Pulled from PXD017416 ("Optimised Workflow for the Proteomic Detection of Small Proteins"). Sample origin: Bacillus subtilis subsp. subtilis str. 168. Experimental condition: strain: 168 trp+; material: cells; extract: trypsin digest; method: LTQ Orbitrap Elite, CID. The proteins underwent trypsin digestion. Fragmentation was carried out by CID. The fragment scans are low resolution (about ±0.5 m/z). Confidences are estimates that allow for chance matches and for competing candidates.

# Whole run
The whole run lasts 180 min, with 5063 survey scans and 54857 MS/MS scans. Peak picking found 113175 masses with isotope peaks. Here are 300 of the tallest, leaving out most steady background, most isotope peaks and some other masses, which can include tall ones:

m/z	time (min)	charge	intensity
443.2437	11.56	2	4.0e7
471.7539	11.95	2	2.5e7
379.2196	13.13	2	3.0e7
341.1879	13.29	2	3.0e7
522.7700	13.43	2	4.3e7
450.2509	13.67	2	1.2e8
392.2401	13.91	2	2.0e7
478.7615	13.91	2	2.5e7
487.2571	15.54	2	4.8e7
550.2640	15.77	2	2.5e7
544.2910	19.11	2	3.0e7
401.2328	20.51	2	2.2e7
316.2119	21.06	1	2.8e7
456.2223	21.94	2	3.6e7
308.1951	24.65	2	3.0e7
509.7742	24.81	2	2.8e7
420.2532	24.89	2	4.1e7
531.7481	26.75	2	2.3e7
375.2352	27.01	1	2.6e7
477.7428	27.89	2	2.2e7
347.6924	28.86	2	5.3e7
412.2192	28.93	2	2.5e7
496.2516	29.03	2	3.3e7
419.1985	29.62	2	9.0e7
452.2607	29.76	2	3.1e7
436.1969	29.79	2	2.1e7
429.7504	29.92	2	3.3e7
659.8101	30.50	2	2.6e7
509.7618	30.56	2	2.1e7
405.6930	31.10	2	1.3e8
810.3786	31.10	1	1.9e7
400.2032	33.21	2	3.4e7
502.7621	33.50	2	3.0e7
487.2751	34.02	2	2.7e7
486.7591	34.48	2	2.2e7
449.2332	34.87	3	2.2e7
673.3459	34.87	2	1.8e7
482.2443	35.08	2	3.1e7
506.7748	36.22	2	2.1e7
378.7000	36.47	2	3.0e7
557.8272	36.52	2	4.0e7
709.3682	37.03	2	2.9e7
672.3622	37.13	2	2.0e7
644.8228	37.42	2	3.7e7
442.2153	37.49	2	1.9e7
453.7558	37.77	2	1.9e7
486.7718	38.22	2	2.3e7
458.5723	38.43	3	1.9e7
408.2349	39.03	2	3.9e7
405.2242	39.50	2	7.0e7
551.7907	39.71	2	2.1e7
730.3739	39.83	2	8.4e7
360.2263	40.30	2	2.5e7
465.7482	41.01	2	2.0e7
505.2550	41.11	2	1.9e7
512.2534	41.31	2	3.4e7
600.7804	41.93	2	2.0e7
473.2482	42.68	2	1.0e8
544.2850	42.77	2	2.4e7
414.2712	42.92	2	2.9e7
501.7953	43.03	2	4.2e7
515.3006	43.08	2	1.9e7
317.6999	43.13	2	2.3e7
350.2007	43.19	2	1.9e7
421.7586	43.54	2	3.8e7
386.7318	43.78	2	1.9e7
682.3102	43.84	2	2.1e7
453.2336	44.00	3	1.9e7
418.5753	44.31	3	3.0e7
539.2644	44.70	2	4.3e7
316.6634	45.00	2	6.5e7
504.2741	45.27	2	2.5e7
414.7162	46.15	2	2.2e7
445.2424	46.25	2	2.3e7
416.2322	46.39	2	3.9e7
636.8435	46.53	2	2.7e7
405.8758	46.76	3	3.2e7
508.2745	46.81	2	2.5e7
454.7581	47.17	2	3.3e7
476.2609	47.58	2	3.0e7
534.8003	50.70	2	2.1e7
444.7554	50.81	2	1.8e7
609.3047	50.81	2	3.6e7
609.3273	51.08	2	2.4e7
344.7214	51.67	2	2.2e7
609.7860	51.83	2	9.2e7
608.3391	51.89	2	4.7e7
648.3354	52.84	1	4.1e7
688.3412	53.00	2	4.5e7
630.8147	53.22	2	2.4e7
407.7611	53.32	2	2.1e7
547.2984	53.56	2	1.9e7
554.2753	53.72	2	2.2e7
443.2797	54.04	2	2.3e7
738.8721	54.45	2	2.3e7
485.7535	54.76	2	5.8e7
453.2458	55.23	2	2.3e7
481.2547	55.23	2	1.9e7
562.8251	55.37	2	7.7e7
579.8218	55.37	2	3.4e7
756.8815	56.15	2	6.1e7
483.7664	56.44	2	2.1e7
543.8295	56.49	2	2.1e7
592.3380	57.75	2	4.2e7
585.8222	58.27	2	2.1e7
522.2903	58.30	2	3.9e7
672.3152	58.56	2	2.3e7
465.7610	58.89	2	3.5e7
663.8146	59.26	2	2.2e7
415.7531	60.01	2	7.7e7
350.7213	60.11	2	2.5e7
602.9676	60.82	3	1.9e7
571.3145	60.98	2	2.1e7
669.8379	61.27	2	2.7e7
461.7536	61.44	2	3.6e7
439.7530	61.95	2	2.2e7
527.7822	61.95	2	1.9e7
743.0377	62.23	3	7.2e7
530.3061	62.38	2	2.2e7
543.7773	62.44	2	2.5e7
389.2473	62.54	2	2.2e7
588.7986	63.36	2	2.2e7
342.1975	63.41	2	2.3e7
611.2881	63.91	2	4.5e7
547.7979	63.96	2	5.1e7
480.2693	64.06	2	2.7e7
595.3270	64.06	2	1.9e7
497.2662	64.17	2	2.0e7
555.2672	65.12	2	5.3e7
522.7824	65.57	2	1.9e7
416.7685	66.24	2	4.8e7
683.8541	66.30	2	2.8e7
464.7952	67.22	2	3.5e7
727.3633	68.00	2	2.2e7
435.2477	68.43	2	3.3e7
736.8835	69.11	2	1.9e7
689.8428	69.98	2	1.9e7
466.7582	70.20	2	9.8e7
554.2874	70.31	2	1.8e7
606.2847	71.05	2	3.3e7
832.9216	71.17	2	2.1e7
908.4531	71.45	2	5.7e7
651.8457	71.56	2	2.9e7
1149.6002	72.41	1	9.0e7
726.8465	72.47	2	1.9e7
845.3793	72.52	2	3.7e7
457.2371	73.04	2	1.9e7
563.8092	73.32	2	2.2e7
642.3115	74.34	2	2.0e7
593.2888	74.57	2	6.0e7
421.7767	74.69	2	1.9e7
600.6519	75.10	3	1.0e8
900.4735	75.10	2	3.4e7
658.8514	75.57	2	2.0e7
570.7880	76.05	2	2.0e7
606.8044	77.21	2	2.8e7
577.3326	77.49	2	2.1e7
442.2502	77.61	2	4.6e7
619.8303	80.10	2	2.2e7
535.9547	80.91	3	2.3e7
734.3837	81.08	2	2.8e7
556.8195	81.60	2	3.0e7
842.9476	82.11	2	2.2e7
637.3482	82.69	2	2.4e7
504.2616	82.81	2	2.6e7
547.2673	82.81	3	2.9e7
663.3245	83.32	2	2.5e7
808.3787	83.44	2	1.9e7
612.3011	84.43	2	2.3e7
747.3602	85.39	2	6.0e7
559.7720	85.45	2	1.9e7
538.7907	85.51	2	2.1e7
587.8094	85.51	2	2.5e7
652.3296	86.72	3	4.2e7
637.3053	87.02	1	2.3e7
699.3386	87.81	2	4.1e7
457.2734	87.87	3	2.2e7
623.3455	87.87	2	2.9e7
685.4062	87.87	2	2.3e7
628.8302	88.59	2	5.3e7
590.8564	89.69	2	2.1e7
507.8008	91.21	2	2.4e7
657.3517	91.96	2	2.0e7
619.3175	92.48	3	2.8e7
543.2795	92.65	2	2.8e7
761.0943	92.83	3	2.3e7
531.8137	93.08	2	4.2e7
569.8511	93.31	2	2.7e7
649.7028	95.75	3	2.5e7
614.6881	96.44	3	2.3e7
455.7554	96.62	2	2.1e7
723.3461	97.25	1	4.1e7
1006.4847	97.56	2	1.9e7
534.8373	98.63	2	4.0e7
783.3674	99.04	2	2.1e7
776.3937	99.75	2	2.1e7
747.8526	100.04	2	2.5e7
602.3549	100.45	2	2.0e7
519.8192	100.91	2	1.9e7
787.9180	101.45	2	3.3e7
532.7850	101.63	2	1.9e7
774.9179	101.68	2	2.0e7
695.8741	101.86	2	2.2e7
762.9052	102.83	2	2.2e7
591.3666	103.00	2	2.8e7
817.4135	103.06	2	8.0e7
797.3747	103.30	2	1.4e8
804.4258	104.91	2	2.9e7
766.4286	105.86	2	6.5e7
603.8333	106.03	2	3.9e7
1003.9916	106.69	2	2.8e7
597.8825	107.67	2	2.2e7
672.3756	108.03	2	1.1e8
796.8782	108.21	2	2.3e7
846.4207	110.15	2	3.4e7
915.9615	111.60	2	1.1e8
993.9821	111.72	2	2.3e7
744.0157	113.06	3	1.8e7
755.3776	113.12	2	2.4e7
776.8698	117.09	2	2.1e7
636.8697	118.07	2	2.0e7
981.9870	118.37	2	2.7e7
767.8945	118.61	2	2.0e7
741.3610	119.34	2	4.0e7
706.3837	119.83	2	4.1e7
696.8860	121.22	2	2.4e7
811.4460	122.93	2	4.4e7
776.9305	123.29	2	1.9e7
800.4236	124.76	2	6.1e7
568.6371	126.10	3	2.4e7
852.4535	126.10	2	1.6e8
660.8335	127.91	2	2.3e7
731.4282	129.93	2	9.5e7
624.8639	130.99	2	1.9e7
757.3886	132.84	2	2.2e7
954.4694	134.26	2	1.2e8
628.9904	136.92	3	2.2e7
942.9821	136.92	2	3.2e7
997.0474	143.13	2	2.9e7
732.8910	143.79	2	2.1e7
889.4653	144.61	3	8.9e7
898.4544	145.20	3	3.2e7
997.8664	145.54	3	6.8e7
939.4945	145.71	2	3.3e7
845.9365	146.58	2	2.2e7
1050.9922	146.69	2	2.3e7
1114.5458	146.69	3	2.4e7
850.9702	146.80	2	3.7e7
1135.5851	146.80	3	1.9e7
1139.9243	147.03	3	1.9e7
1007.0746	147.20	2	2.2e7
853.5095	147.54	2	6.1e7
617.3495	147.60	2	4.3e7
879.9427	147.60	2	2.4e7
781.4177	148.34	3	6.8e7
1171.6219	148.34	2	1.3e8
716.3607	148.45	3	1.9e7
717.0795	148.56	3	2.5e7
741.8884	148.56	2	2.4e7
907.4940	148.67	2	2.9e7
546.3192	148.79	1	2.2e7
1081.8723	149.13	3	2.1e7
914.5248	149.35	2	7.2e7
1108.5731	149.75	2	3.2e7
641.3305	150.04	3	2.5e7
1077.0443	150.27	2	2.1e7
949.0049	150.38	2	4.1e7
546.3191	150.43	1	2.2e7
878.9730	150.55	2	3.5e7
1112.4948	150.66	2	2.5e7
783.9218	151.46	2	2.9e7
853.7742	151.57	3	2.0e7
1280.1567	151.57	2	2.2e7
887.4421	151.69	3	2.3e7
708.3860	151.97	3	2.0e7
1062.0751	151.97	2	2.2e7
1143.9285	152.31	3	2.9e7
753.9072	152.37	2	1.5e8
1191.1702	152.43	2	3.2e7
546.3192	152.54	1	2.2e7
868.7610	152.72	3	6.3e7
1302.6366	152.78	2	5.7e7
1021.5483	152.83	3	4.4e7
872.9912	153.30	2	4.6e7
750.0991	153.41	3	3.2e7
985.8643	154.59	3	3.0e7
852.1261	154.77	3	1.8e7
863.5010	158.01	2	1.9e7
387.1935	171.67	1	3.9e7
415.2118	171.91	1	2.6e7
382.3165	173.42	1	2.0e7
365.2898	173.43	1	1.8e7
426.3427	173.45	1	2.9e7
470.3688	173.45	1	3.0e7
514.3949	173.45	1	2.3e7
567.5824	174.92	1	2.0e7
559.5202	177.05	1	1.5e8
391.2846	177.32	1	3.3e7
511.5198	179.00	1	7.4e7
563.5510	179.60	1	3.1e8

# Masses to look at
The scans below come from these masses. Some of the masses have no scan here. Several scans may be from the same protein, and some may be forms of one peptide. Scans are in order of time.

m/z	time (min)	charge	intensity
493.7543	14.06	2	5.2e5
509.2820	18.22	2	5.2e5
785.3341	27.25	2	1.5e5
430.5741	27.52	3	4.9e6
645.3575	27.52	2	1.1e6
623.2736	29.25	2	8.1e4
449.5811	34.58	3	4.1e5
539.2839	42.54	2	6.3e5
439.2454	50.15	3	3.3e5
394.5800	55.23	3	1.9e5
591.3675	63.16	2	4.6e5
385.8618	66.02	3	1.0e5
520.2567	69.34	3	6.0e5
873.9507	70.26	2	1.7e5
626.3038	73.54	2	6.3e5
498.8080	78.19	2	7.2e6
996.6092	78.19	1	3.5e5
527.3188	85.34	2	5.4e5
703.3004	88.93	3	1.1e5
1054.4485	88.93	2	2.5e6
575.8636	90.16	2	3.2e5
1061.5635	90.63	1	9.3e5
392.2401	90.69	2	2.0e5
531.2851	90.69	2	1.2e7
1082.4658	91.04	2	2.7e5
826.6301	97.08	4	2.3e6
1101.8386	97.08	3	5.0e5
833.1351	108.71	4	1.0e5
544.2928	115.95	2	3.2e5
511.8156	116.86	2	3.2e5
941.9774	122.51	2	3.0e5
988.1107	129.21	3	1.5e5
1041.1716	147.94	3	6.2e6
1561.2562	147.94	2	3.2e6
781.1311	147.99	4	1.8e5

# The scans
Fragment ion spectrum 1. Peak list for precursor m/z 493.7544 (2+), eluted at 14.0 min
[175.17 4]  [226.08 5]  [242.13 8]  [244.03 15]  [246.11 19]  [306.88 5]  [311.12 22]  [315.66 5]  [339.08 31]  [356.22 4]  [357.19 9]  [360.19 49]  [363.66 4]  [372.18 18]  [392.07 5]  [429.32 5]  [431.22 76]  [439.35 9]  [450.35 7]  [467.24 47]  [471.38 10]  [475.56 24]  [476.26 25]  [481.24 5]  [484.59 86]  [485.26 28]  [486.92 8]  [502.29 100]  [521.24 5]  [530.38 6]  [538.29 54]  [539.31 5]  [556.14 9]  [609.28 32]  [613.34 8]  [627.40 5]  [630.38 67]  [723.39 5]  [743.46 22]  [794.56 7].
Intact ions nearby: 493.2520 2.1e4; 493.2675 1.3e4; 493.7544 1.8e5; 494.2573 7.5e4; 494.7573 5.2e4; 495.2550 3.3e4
Putative peptide: ENIQAANAR (prob. 99%)
Protein: Uncharacterized oxidoreductase YqkF (yqkF, P54569)
Peak assignments:
mz,ion
502.29,y5
484.59,precursor-H2O++
431.22,y4
630.38,y6
538.29,b5-H2O
360.19,y3
467.24,b4-H2O
609.28,b6-H2O
339.08,b3-H2O
743.46,y7
246.11,y2
372.18,y7++
244.03,b2
357.19,b3
556.14,b5
613.34,y6-NH3
315.66,y6++
723.39,b7-H2O
226.08,b2-H2O
429.32,y8++
627.40,b6
175.17,y1

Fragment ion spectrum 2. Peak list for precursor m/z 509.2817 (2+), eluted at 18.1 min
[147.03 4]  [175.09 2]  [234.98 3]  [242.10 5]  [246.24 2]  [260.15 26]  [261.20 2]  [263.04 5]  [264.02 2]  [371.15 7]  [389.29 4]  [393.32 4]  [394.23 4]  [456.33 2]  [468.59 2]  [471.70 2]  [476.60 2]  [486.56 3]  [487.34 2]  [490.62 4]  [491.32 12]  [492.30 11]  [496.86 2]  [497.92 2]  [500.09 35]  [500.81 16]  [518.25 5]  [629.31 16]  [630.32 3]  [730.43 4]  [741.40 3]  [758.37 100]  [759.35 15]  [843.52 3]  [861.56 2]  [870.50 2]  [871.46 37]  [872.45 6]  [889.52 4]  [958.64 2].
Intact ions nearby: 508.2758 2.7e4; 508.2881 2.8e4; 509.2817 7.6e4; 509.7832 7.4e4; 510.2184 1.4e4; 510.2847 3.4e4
Putative peptide: RLTEEEIK (prob. 99%)
Protein: Uncharacterized oxidoreductase YqkF (yqkF, P54569)
Peak assignments:
mz,ion
758.37,b6
871.46,b7
500.09,precursor-H2O++
260.15,y2
629.31,b5
759.35,b6 isotope
872.45,b7 isotope
518.25,y4
389.29,y3
147.03,y1
741.40,b6-NH3

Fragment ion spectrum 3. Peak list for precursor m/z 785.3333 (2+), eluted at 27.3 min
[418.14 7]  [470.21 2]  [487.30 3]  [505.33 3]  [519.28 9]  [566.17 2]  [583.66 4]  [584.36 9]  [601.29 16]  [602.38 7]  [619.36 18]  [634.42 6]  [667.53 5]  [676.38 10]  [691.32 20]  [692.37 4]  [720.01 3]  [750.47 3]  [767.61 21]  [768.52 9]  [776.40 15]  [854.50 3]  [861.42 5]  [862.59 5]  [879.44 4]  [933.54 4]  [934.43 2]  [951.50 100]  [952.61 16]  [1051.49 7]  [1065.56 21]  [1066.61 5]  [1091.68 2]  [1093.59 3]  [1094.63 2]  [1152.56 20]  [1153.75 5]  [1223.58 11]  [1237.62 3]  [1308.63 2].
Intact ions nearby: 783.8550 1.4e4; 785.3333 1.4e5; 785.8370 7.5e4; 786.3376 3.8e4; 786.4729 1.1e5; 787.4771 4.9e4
Putative peptide: MSQASNPYGDGEASR (prob. 99%)
Protein: UDP-N-acetylglucosamine 2-epimerase (mnaA, P39131)
Peak assignments:
mz,ion
951.50,y9
1065.56,y10
691.32,y7
1152.56,y11
619.36,b6
952.61,y9 isotope
601.29,b6-H2O
776.40,precursor-H2O++
1223.58,y12
676.38,y13++
519.28,y5
1051.49,b10
418.14,b4
634.42,y6
1153.75,y11 isotope
1066.61,y10 isotope
861.42,b8-H2O
879.44,b8
933.54,y9-H2O
692.37,y7 isotope
720.01,y14++
505.33,b5
487.30,b5-H2O
1237.62,b12
854.50,y8
1308.63,b13

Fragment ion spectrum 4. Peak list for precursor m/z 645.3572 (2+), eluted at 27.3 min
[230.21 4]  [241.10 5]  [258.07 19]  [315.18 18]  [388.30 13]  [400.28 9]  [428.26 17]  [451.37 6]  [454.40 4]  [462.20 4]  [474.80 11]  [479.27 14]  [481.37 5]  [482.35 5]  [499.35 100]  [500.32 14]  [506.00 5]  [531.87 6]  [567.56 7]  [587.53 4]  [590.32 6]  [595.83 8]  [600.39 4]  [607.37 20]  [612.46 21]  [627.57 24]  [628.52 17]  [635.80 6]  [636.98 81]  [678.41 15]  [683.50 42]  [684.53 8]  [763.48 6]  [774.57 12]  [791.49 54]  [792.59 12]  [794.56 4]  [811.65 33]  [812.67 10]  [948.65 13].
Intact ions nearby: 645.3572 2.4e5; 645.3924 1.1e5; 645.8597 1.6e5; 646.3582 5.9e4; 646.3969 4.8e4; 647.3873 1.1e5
Putative peptide: VGANHQALPINR (prob. 99%)
Protein: Vegetative catalase (katA, P26901)
Peak assignments:
mz,ion
499.35,y4
791.49,b8
683.50,y6
811.65,y7
612.46,y5
607.37,b6
678.41,b7
479.27,b5
500.32,y4 isotope
948.65,y8
792.59,b8 isotope
474.80,y8++
812.67,y7 isotope
595.83,y11++
684.53,y6 isotope
567.56,y10++
763.48,a8
531.87,y9++
451.37,a5
590.32,b6-NH3
482.35,y4-NH3
481.37,y4-H2O
462.20,b5-NH3
794.56,y7-NH3

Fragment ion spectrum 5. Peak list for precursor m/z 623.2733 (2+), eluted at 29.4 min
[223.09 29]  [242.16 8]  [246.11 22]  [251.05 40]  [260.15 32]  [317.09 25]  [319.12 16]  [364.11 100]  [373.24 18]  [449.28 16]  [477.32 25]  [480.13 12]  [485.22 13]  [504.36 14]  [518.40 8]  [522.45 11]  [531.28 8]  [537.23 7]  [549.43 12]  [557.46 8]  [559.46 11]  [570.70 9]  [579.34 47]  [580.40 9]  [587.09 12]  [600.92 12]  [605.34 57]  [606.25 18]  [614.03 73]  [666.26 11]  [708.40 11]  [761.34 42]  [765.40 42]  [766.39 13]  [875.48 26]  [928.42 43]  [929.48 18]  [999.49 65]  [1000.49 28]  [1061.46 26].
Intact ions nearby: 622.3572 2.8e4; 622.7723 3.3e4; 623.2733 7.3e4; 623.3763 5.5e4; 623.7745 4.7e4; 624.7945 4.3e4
Putative peptide: IAGENPDYHTE (prob. 99%)
Protein: Vegetative catalase (katA, P26901)
Peak assignments:
mz,ion
614.03,precursor-H2O++
761.34,y6
1061.46,y9
875.48,y7
485.22,b5
549.43,y4
531.28,y4-H2O or y9++
242.16,b3

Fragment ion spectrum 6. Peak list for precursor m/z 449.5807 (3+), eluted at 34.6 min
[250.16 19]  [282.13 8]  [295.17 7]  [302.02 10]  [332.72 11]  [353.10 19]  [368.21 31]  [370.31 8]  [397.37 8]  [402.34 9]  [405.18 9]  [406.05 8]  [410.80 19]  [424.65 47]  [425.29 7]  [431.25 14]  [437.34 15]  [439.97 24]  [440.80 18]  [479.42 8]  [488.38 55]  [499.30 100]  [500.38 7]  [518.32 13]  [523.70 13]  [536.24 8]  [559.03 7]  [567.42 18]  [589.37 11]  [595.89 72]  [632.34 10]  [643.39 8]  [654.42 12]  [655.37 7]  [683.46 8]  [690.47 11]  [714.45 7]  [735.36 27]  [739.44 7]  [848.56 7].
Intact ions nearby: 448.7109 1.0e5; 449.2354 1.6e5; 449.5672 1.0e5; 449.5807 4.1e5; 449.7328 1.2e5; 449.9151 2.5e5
Compared with scan 4, the neutral mass is about 57.02 Da heavier. Recurring here: that scan's y4, y6, y10++ and y11++. Shifted by that mass: that scan's b5 to 536.24, b7 to 735.36, b8 to 848.56.
Putative peptide: [Carbamidomethyl]-VGANHQALPINR (prob. 80%)
Protein: Vegetative catalase (katA, P26901), if the peptide is right
Peak assignments:
mz,ion
499.30,y4
595.89,y11++
424.65,b8++
368.21,b7++
735.36,b7
250.16,y4++
567.42,y10++
518.32,b5-H2O
332.72,b6++
402.34,y3
683.46,y6
536.24,b5
848.56,b8
500.38,y4 isotope

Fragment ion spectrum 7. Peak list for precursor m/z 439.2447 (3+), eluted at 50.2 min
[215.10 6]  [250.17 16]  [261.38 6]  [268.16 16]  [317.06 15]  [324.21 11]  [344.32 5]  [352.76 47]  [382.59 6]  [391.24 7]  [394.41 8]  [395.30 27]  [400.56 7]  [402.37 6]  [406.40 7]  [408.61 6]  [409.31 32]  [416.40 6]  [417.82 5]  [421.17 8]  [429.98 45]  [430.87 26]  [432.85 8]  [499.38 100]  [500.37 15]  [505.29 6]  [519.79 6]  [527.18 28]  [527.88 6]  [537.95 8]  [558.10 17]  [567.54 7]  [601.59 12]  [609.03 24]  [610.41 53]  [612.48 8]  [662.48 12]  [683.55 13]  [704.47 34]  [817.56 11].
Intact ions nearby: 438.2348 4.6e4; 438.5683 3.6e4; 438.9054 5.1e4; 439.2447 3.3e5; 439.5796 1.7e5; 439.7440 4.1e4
Putative peptide: [Delta:H(2)C(2)]-VGANHQALPINR (prob. 50%)
Protein: Vegetative catalase (katA, P26901), if the peptide is right
Peak assignments:
mz,ion
499.38,y4
352.76,b7++
704.47,b7
409.31,b8++
250.17,y4++
317.06,y8+++ or b6++
500.37,y4 isotope
683.55,y6
817.56,b8
612.48,y5
406.40,y7++
567.54,y10++
402.37,y3
505.29,b5

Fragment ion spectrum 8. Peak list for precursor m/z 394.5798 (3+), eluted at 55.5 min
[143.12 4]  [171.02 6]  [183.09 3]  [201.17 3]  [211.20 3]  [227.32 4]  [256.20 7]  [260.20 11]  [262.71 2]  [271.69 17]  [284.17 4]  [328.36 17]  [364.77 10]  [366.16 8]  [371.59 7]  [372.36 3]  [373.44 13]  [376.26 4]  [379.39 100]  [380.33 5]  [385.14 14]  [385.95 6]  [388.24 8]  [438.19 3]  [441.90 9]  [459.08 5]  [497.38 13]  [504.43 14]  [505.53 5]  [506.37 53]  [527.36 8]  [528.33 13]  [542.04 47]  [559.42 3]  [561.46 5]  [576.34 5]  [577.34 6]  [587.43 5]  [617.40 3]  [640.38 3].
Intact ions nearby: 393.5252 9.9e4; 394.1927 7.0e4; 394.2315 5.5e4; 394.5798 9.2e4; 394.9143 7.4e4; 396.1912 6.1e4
Putative peptide: VAEGLGLPIK[Carbamidomethyl]K (prob. 30%)
Protein: Vegetative catalase (katA, P26901), if the peptide is right
Peak assignments:
mz,ion
506.37,y9++
542.04,y10++
328.36,y5++
271.69,y4++
497.38,y9-H2O++
441.90,y8++
527.36,b6
171.02,b2
143.12,a2
640.38,b7

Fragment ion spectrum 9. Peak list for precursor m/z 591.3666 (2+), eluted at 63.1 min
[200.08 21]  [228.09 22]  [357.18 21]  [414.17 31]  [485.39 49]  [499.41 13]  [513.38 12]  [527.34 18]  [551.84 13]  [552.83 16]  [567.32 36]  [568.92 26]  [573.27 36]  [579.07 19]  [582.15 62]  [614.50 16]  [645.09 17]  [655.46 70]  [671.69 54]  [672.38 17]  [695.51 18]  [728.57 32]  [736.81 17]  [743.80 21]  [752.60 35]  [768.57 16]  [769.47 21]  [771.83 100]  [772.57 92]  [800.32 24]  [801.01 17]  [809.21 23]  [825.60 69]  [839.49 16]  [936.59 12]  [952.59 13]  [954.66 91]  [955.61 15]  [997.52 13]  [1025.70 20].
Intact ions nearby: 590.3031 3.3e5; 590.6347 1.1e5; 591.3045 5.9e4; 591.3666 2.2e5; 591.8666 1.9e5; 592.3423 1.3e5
Putative peptide: [Carbamidomethyl]-VAEGLGLPIKK (prob. 80%)
Protein: Vegetative catalase (katA, P26901), if the peptide is right
Peak assignments:
mz,ion
954.66,y9
655.46,y6
825.60,y8
582.15,precursor-H2O++
485.39,y4
414.17,b4
228.09,b2
200.08,a2
357.18,b3
1025.70,y10
527.34,b5
768.57,y7
955.61,y9 isotope
936.59,y9-H2O
513.38,y10++

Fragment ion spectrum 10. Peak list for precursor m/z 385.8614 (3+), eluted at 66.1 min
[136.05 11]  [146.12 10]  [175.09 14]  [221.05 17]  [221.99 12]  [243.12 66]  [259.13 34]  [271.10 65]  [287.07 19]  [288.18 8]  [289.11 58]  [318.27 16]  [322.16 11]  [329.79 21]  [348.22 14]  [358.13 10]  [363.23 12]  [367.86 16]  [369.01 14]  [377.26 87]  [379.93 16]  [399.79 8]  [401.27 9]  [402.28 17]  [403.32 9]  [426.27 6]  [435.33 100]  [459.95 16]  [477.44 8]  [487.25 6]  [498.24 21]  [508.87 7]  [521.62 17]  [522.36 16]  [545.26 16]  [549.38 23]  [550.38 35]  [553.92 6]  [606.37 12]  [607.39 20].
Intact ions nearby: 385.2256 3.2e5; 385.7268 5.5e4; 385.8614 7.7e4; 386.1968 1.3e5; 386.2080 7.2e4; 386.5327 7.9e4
Putative peptide: [Delta:H(2)C(2)]-LFAYHDAHR (prob. 85%)
Protein: Vegetative catalase (katA, P26901)
Peak assignments:
mz,ion
435.33,y7++
259.13,a2
498.24,y4
329.79,b5++
287.07,b2
318.27,y5++
379.93,precursor-H2O+++
175.09,y1
136.05,imm Y
358.13,b3
399.79,y6++
508.87,y8++
426.27,y7-H2O++

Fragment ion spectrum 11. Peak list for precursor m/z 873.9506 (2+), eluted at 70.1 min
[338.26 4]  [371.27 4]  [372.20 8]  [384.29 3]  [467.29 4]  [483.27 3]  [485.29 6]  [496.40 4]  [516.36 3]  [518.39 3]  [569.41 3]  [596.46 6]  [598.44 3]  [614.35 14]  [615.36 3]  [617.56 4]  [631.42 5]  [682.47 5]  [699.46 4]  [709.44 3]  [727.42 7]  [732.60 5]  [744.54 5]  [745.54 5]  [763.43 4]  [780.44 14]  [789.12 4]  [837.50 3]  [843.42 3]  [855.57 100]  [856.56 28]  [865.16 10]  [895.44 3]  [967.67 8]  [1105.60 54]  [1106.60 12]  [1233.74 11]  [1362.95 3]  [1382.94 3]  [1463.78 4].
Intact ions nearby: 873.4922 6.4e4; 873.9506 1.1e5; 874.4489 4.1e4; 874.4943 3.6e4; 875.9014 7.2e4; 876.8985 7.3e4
Putative peptide: GLLTEKPLDQASESMK (prob. 99%)
Protein: Uncharacterized oxidoreductase YqkF (yqkF, P54569)
Peak assignments:
mz,ion
1105.60,y10
614.35,a6
780.44,y7
1106.60,y10 isotope
1233.74,y11
865.16,precursor-H2O++
967.67,b9
732.60,y13++
789.12,y14++
617.56,y11++
763.43,y7-NH3
1463.78,y13
496.40,b5-H2O
895.44,y8

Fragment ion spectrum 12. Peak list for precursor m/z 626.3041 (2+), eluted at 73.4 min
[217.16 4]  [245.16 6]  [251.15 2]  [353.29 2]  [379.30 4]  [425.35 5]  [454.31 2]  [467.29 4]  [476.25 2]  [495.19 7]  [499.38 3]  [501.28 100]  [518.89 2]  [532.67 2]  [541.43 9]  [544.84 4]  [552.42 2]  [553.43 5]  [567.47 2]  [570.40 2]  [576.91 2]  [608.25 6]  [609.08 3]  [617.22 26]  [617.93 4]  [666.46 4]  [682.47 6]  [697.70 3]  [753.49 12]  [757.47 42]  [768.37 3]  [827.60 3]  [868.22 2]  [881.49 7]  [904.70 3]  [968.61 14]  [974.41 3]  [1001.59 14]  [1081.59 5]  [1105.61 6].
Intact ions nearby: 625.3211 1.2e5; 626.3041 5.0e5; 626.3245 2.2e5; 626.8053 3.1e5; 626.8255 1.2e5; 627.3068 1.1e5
Putative peptide: YSPFPEELNR (prob. 90%)
Protein: UDP-N-acetylglucosamine 2-epimerase (mnaA, P39131)
Peak assignments:
mz,ion
501.28,y8++
757.47,y6
617.22,precursor-H2O++
1001.59,y8
495.19,b4
467.29,a4
544.84,y9++
379.30,y6++
904.70,y7
251.15,b2

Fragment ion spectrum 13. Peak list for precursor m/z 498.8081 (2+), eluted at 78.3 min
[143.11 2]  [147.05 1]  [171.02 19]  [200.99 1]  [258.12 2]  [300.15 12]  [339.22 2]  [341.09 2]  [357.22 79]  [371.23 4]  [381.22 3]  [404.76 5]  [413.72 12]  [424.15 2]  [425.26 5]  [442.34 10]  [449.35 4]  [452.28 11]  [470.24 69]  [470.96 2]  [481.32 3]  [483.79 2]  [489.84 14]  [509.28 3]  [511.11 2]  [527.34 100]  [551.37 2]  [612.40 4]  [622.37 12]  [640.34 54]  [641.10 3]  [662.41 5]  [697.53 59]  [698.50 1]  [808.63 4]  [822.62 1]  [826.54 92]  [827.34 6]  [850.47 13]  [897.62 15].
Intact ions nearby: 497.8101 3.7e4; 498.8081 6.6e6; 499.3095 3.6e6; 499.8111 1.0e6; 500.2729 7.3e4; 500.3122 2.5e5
Putative peptide: VAEGLGLPIK (prob. 99%)
Protein: Vegetative catalase (katA, P26901)
Peak assignments:
mz,ion
527.34,y5
826.54,y8
357.22,y3 or b4
470.24,y4 or b5
697.53,y7
640.34,y6 or b7
171.02,b2
897.62,y9
489.84,precursor-H2O++
850.47,b9
413.72,y8++
300.15,b3
622.37,b7-H2O
452.28,b5-H2O or y4-H2O
442.34,a5
404.76,y8-H2O++
808.63,y8-H2O
612.40,a7
449.35,y9++
143.11,a2
698.50,y7 isotope
147.05,y1

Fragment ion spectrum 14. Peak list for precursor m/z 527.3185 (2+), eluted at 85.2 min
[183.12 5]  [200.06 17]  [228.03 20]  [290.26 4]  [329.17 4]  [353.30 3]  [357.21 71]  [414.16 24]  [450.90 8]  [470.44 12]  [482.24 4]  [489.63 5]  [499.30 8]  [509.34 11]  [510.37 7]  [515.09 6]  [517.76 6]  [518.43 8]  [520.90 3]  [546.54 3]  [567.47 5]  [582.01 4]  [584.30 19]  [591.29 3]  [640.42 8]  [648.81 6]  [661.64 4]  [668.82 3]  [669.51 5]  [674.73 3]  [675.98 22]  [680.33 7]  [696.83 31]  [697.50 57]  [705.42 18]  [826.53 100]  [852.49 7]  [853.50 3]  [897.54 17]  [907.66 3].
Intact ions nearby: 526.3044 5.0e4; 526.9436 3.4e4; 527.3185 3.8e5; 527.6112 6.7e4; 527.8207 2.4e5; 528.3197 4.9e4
Relative to scan 13, the neutral mass is about 57.02 Da heavier. The peaks in common include that scan's y7, y8 and y9. Moved by the same mass: scan 13's b2 to 228.03, b9 to 907.66.
Putative peptide: [Carbamidomethyl]-VAEGLGLPIK (prob. 85%)
Protein: Vegetative catalase (katA, P26901)
Peak assignments:
mz,ion
826.53,y8
357.21,y3 or b3
697.50,y7
414.16,b4
228.03,b2
584.30,b6
897.54,y9
200.06,a2
470.44,y4
509.34,b5-H2O or y5-H2O
640.42,y6
518.43,precursor-H2O++
499.30,a5
329.17,a3
907.66,b9

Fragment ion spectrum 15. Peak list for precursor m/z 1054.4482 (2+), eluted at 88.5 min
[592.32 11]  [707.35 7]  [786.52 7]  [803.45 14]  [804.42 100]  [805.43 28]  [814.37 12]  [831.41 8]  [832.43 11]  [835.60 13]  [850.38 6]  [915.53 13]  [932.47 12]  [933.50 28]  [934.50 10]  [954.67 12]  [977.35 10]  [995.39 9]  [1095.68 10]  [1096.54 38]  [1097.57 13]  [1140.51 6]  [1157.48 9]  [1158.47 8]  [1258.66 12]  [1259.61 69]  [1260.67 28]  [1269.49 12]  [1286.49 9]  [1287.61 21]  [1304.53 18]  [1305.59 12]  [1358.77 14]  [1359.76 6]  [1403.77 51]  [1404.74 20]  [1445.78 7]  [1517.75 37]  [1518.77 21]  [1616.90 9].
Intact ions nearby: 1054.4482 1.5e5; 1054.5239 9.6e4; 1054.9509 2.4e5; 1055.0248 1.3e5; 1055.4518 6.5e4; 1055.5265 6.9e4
Putative peptide: FDDNGGGSVYYEPN[Deamidated]SFGGPK (prob. 85%)
Protein: Vegetative catalase (katA, P26901)
Peak assignments:
mz,ion
804.42,y8
1259.61,y11
1096.54,y10
805.43,y8 isotope
1260.67,y11 isotope
933.50,y9
1287.61,b12-NH3
1304.53,b12
1358.77,y12
1097.57,y10 isotope
915.53,y9-H2O
1305.59,b12 isotope
832.43,b9-NH3
592.32,y6
934.50,y9 isotope
1616.90,y16
1286.49,b12-H2O
995.39,b10-NH3
1157.48,b11-H2O
831.41,b9-H2O
707.35,y7
786.52,y8-H2O
1445.78,y13
1359.76,y12 isotope

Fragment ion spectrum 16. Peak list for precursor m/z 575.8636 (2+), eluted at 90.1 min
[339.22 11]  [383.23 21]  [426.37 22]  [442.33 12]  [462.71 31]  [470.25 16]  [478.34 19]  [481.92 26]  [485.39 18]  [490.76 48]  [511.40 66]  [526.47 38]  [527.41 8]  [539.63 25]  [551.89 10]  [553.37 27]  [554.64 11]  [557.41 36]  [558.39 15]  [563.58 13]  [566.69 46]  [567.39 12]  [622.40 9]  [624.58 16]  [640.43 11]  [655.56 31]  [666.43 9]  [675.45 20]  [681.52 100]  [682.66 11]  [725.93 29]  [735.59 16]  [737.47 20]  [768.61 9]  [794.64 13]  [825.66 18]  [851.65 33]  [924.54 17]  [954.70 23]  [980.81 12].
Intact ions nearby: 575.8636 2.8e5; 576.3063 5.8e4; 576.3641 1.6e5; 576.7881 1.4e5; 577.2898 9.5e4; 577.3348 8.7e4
Putative peptide: unidentified

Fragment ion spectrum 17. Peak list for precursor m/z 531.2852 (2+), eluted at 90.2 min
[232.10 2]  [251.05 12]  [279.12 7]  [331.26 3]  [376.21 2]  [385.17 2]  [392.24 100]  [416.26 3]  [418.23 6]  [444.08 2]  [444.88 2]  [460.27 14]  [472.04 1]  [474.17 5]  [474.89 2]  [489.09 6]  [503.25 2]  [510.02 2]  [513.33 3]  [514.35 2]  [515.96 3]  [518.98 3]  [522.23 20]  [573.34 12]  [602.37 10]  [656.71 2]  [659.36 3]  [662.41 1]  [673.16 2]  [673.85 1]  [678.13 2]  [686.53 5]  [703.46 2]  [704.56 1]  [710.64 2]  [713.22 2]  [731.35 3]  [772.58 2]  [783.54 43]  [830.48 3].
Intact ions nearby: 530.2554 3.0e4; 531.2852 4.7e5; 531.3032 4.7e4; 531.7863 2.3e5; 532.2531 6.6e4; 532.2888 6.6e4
Putative peptide: DYPLIEVGR (prob. 99%)
Protein: Vegetative catalase (katA, P26901)
Peak assignments:
mz,ion
392.24,y7++
783.54,y7
522.23,precursor-H2O++
460.27,y4
251.05,a2
573.34,y5
602.37,b5
279.12,b2
686.53,y6
331.26,y3
731.35,b6
830.48,b7
376.21,b3
232.10,y2

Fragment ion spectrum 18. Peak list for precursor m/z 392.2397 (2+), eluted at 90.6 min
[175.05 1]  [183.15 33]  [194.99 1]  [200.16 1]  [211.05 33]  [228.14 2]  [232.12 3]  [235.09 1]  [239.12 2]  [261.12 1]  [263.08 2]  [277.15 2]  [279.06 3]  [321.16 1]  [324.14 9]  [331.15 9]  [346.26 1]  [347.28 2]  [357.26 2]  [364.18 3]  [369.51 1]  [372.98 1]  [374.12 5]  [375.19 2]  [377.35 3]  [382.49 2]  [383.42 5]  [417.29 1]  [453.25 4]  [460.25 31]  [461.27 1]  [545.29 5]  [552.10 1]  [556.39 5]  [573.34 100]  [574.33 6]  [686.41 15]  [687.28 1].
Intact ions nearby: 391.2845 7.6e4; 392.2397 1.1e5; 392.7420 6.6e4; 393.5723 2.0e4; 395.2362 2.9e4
Against scan 17, the neutral mass is about 278.09 Da lighter. The two peak together, so the shorter may have broken off the longer in the ion source. The peaks in common include scan 17's y2, y3, y4, y5 and y6. Moved by the same mass: scan 17's b5 to 324.14 (b3 here), b6 to 453.25 (b4 here).
Putative peptide: PLIEVGR (prob. 99%)
Protein: Vegetative catalase (katA, P26901)
Peak assignments:
mz,ion
573.34,y5
211.05,b2
183.15,a2
460.25,y4
686.41,y6
331.15,y3
324.14,b3
574.33,y5 isotope
383.42,precursor-H2O++
556.39,y5-NH3
453.25,b4
232.12,y2
687.28,y6 isotope
461.27,y4 isotope

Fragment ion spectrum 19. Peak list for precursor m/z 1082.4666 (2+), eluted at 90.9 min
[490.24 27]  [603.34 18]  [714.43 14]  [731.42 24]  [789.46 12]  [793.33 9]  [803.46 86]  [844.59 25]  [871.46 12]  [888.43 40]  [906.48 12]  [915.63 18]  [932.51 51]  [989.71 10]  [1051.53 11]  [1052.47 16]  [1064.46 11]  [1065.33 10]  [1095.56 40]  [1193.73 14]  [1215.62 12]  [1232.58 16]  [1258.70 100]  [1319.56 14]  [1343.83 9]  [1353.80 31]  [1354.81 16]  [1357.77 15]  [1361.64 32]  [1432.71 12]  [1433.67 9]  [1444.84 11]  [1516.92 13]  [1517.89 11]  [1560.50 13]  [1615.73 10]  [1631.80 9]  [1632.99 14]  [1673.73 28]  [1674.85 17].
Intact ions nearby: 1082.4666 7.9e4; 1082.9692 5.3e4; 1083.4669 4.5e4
Putative peptide: no confident match

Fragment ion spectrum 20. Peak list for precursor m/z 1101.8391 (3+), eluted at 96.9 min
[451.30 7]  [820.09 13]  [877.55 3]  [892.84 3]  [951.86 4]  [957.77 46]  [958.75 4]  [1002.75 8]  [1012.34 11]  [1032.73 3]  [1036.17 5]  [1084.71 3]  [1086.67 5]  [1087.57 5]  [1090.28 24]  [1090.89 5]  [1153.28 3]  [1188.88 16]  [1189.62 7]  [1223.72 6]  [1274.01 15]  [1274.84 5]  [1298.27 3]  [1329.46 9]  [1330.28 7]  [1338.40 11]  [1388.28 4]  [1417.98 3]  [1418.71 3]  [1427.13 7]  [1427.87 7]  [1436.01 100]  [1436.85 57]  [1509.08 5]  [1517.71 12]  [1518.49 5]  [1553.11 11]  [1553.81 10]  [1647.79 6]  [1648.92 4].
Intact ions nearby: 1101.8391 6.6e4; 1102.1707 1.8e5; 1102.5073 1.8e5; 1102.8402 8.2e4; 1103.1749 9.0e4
Putative peptide: QAAYPVQGIADSVSYDHYDHYTQAGDLYR (prob. 90%)
Protein: Vegetative catalase (katA, P26901)
Peak assignments:
mz,ion
1436.01,y25++
957.77,y25+++
1188.88,y20++
1274.01,y22++
820.09,y13++
1553.11,y27++
1329.46,y23-NH3++
1002.75,y16++
451.30,y3
1647.79,b16-H2O
1223.72,y10
1648.92,b16-H2O isotope
1153.28,y19++
877.55,y14++

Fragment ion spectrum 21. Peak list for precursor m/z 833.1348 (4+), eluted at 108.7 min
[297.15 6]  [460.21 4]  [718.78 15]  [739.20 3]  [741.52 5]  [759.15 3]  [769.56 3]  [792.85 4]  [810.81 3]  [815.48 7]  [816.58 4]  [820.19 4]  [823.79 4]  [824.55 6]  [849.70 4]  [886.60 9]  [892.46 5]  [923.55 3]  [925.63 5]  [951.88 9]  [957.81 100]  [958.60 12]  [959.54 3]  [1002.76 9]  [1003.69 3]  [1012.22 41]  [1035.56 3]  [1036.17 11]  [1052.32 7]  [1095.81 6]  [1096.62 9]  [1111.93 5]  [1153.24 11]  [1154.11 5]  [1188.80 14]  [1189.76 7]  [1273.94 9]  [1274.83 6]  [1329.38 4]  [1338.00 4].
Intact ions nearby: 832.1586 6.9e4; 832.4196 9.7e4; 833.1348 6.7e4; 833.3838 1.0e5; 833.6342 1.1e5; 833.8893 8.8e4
Putative peptide: [Delta:H(2)C(2)]-QAAYPVQGIADSVSYDHYDHYTQAGDLYR (prob. 40%)
Protein: Vegetative catalase (katA, P26901), if the peptide is right
Peak assignments:
mz,ion
957.81,y25+++
1012.22,y26+++
1188.80,y20++
1153.24,y19++
1002.76,y16++
1273.94,y22++
951.88,y25-H2O+++ or y25-NH3+++
1095.81,y18++
297.15,b3
460.21,b4
792.85,y20+++
923.55,y8

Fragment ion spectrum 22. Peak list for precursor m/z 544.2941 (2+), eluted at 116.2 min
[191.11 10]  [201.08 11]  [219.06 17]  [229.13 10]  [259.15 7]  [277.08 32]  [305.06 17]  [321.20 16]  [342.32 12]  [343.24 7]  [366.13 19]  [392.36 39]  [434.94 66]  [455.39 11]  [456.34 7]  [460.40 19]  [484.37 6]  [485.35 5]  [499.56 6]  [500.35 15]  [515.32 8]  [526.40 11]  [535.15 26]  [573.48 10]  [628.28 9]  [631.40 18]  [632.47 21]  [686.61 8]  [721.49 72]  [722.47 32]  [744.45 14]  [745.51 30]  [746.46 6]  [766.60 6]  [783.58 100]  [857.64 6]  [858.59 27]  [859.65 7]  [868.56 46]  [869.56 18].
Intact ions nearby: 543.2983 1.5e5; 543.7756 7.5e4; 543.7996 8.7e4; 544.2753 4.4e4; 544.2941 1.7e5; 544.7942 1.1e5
Compared with scan 17, this peptide measures about 26.02 Da heavier. Recurring here: scan 17's y4, y5, y6, y7 and y7++. Shifted by that mass: scan 17's b2 to 305.06, b5 to 628.28.
Putative peptide: [Delta:H(2)C(2)]-DYPLIEVGR (prob. 80%)
Protein: Vegetative catalase (katA, P26901), if the peptide is right
Peak assignments:
mz,ion
783.58,y7
392.36,y7++
277.08,a2
460.40,y4
305.06,b2
573.48,y5
628.28,b5
686.61,y6
515.32,b4
766.60,y7-NH3

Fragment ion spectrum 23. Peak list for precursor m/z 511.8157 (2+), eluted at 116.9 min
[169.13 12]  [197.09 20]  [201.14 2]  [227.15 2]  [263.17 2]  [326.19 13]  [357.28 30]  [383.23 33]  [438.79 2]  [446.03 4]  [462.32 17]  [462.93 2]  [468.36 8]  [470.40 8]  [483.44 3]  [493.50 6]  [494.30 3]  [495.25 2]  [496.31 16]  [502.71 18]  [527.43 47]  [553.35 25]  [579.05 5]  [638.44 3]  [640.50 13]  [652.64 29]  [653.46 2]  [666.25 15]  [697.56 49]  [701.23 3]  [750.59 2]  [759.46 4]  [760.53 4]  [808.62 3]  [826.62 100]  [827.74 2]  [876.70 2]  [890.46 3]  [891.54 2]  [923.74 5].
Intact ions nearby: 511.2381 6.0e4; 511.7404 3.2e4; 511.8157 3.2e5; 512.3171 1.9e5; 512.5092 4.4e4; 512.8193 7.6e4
Putative peptide: none found

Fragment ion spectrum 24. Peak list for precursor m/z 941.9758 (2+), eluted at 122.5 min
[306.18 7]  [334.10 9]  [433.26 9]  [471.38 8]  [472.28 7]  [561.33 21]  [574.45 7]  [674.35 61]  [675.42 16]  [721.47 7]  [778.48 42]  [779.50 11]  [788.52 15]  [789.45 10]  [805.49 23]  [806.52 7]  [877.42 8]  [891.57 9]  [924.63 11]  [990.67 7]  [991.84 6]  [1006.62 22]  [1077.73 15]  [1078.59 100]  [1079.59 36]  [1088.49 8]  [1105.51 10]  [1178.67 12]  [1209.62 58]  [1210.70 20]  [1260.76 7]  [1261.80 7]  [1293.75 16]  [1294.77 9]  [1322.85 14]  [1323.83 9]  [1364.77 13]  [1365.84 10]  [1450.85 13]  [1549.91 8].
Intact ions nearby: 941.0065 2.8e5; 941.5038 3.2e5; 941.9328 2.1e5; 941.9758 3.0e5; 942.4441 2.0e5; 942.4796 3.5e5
Putative peptide: [Carbamidomethyl]-LYVQIMPLEDANTYR (prob. 40%)
Protein: Vegetative catalase (katA, P26901), if the peptide is right
Peak assignments:
mz,ion
1078.59,y9
674.35,b5
1209.62,y10
1079.59,y9 isotope
805.49,b6
561.33,b4
1210.70,y10 isotope
675.42,b5 isotope
788.52,b6-NH3
1322.85,y11
1450.85,y12
789.45,b6-NH3 isotope
334.10,b2
433.26,b3
1323.83,y11 isotope
1549.91,y13
306.18,a2
721.47,y6-H2O
806.52,b6 isotope

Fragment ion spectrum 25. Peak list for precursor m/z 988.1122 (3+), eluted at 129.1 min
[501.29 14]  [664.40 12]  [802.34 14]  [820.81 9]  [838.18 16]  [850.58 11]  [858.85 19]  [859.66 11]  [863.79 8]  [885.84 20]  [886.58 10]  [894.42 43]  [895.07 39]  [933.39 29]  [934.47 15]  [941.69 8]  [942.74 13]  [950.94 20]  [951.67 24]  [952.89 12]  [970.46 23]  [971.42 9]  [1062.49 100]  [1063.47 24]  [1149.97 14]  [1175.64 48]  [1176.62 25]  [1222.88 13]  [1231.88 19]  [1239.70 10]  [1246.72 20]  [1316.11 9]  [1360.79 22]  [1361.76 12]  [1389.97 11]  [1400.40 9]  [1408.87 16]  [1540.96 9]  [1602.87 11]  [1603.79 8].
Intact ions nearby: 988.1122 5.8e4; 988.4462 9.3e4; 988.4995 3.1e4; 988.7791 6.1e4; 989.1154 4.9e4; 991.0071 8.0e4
Putative peptide: IAGENPDYHTEDLFNAIEN[Ammonia-loss]GDYPAWK (prob. 40%)
Protein: Vegetative catalase (katA, P26901), if the peptide is right
Peak assignments:
mz,ion
1062.49,y9
1175.64,y10
894.42,b16++
933.39,y8
1176.62,y10 isotope
1063.47,y9 isotope
1360.79,y12
1246.72,y11
1231.88,b22++
1408.87,b25++
934.47,y8 isotope
1149.97,b21++
501.29,y4
664.40,y5
1361.76,y12 isotope
1602.87,b14
1389.97,y24++
1239.70,y21++

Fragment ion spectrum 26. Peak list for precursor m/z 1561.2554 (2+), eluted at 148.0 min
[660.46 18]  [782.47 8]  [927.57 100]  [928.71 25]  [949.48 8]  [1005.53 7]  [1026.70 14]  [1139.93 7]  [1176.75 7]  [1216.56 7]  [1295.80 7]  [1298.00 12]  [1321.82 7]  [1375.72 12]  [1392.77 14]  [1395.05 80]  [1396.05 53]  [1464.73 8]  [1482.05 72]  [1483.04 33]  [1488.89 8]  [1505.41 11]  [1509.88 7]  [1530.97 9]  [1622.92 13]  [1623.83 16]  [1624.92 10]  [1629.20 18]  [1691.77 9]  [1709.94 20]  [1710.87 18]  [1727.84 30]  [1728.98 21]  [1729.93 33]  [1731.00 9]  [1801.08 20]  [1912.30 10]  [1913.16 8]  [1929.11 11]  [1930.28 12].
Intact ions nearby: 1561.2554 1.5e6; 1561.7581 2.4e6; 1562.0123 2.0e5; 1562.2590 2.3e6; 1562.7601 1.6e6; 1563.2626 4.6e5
Putative peptide: NPENYFAEVEQATFSPGTLVPGIDVSPDK (prob. 90%)
Protein: Vegetative catalase (katA, P26901)
Peak assignments:
mz,ion
927.57,y9
1395.05,y14
1482.05,y15
1396.05,y14 isotope
1483.04,y15 isotope
1729.93,y17
1727.84,b15
928.71,y9 isotope
1728.98,b15 isotope
1709.94,b15-H2O
1801.08,y18
660.46,y6
1623.83,b14-NH3
1392.77,b12
1026.70,y10
1622.92,b14-H2O
1375.72,b12-NH3
1930.28,y19 isotope
1298.00,y13
1929.11,y19
1624.92,b14-NH3 isotope
1731.00,y17 isotope
1139.93,y11
1321.82,b11
1176.75,b10-NH3

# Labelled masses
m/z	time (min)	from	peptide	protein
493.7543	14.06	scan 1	ENIQAANAR	yqkF
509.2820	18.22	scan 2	RLTEEEIK	yqkF
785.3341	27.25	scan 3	MSQASNPYGDGEASR	mnaA
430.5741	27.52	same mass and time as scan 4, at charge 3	VGANHQALPINR	katA
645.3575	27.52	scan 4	VGANHQALPINR	katA
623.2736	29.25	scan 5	IAGENPDYHTE	katA
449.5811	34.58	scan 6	[Carbamidomethyl]-VGANHQALPINR (uncertain)	katA, if the peptide is right
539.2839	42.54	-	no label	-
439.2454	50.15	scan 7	[Delta:H(2)C(2)]-VGANHQALPINR (only a guess)	katA, if the peptide is right
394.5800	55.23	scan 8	VAEGLGLPIK[Carbamidomethyl]K (only a guess)	katA, if the peptide is right
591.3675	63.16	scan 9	[Carbamidomethyl]-VAEGLGLPIKK (uncertain)	katA, if the peptide is right
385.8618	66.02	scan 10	[Delta:H(2)C(2)]-LFAYHDAHR	katA
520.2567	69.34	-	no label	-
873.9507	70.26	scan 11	GLLTEKPLDQASESMK	yqkF
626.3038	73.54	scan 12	YSPFPEELNR	mnaA
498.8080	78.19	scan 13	VAEGLGLPIK	katA
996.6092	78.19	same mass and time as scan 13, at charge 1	VAEGLGLPIK	katA
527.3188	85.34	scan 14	[Carbamidomethyl]-VAEGLGLPIK	katA
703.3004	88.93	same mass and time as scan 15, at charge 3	FDDNGGGSVYYEPN[Deamidated]SFGGPK	katA
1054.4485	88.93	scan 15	FDDNGGGSVYYEPN[Deamidated]SFGGPK	katA
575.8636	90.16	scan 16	no label	-
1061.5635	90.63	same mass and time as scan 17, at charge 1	DYPLIEVGR	katA
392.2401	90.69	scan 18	PLIEVGR	katA
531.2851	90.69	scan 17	DYPLIEVGR	katA
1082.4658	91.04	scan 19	no label	-
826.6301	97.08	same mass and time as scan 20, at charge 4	QAAYPVQGIADSVSYDHYDHYTQAGDLYR	katA
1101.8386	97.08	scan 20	QAAYPVQGIADSVSYDHYDHYTQAGDLYR	katA
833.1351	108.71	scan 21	[Delta:H(2)C(2)]-QAAYPVQGIADSVSYDHYDHYTQAGDLYR (only a guess)	katA, if the peptide is right
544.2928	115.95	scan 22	[Delta:H(2)C(2)]-DYPLIEVGR (uncertain)	katA, if the peptide is right
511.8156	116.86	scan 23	no label	-
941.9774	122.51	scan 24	[Carbamidomethyl]-LYVQIMPLEDANTYR (only a guess)	katA, if the peptide is right
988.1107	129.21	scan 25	IAGENPDYHTEDLFNAIEN[Ammonia-loss]GDYPAWK (only a guess)	katA, if the peptide is right
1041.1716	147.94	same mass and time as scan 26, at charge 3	NPENYFAEVEQATFSPGTLVPGIDVSPDK	katA
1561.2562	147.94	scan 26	NPENYFAEVEQATFSPGTLVPGIDVSPDK	katA
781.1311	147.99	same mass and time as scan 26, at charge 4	NPENYFAEVEQATFSPGTLVPGIDVSPDK	katA

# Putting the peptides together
- Scans 1, 2 and 11: 3 peptides of Uncharacterized oxidoreductase YqkF (yqkF, P54569). These scans cover residues 202-217 and 274-290 of its 306 residues.
- Scans 3 and 12: 2 peptides of UDP-N-acetylglucosamine 2-epimerase (mnaA, P39131). These scans cover residues 129-138 and 343-357 of its 380 residues.
- Scans 4, 5, 10, 13, 14, 15, 17, 18, 20 and 26: 9 peptides of Vegetative catalase (katA, P26901). These scans cover residues 232-242, 286-294, 300-328, 334-342, 345-356, 372-391, 398-426 and 471-480 of its 483 residues. Scans 6, 7, 8, 9, 21, 22, 24 and 25 may belong here too.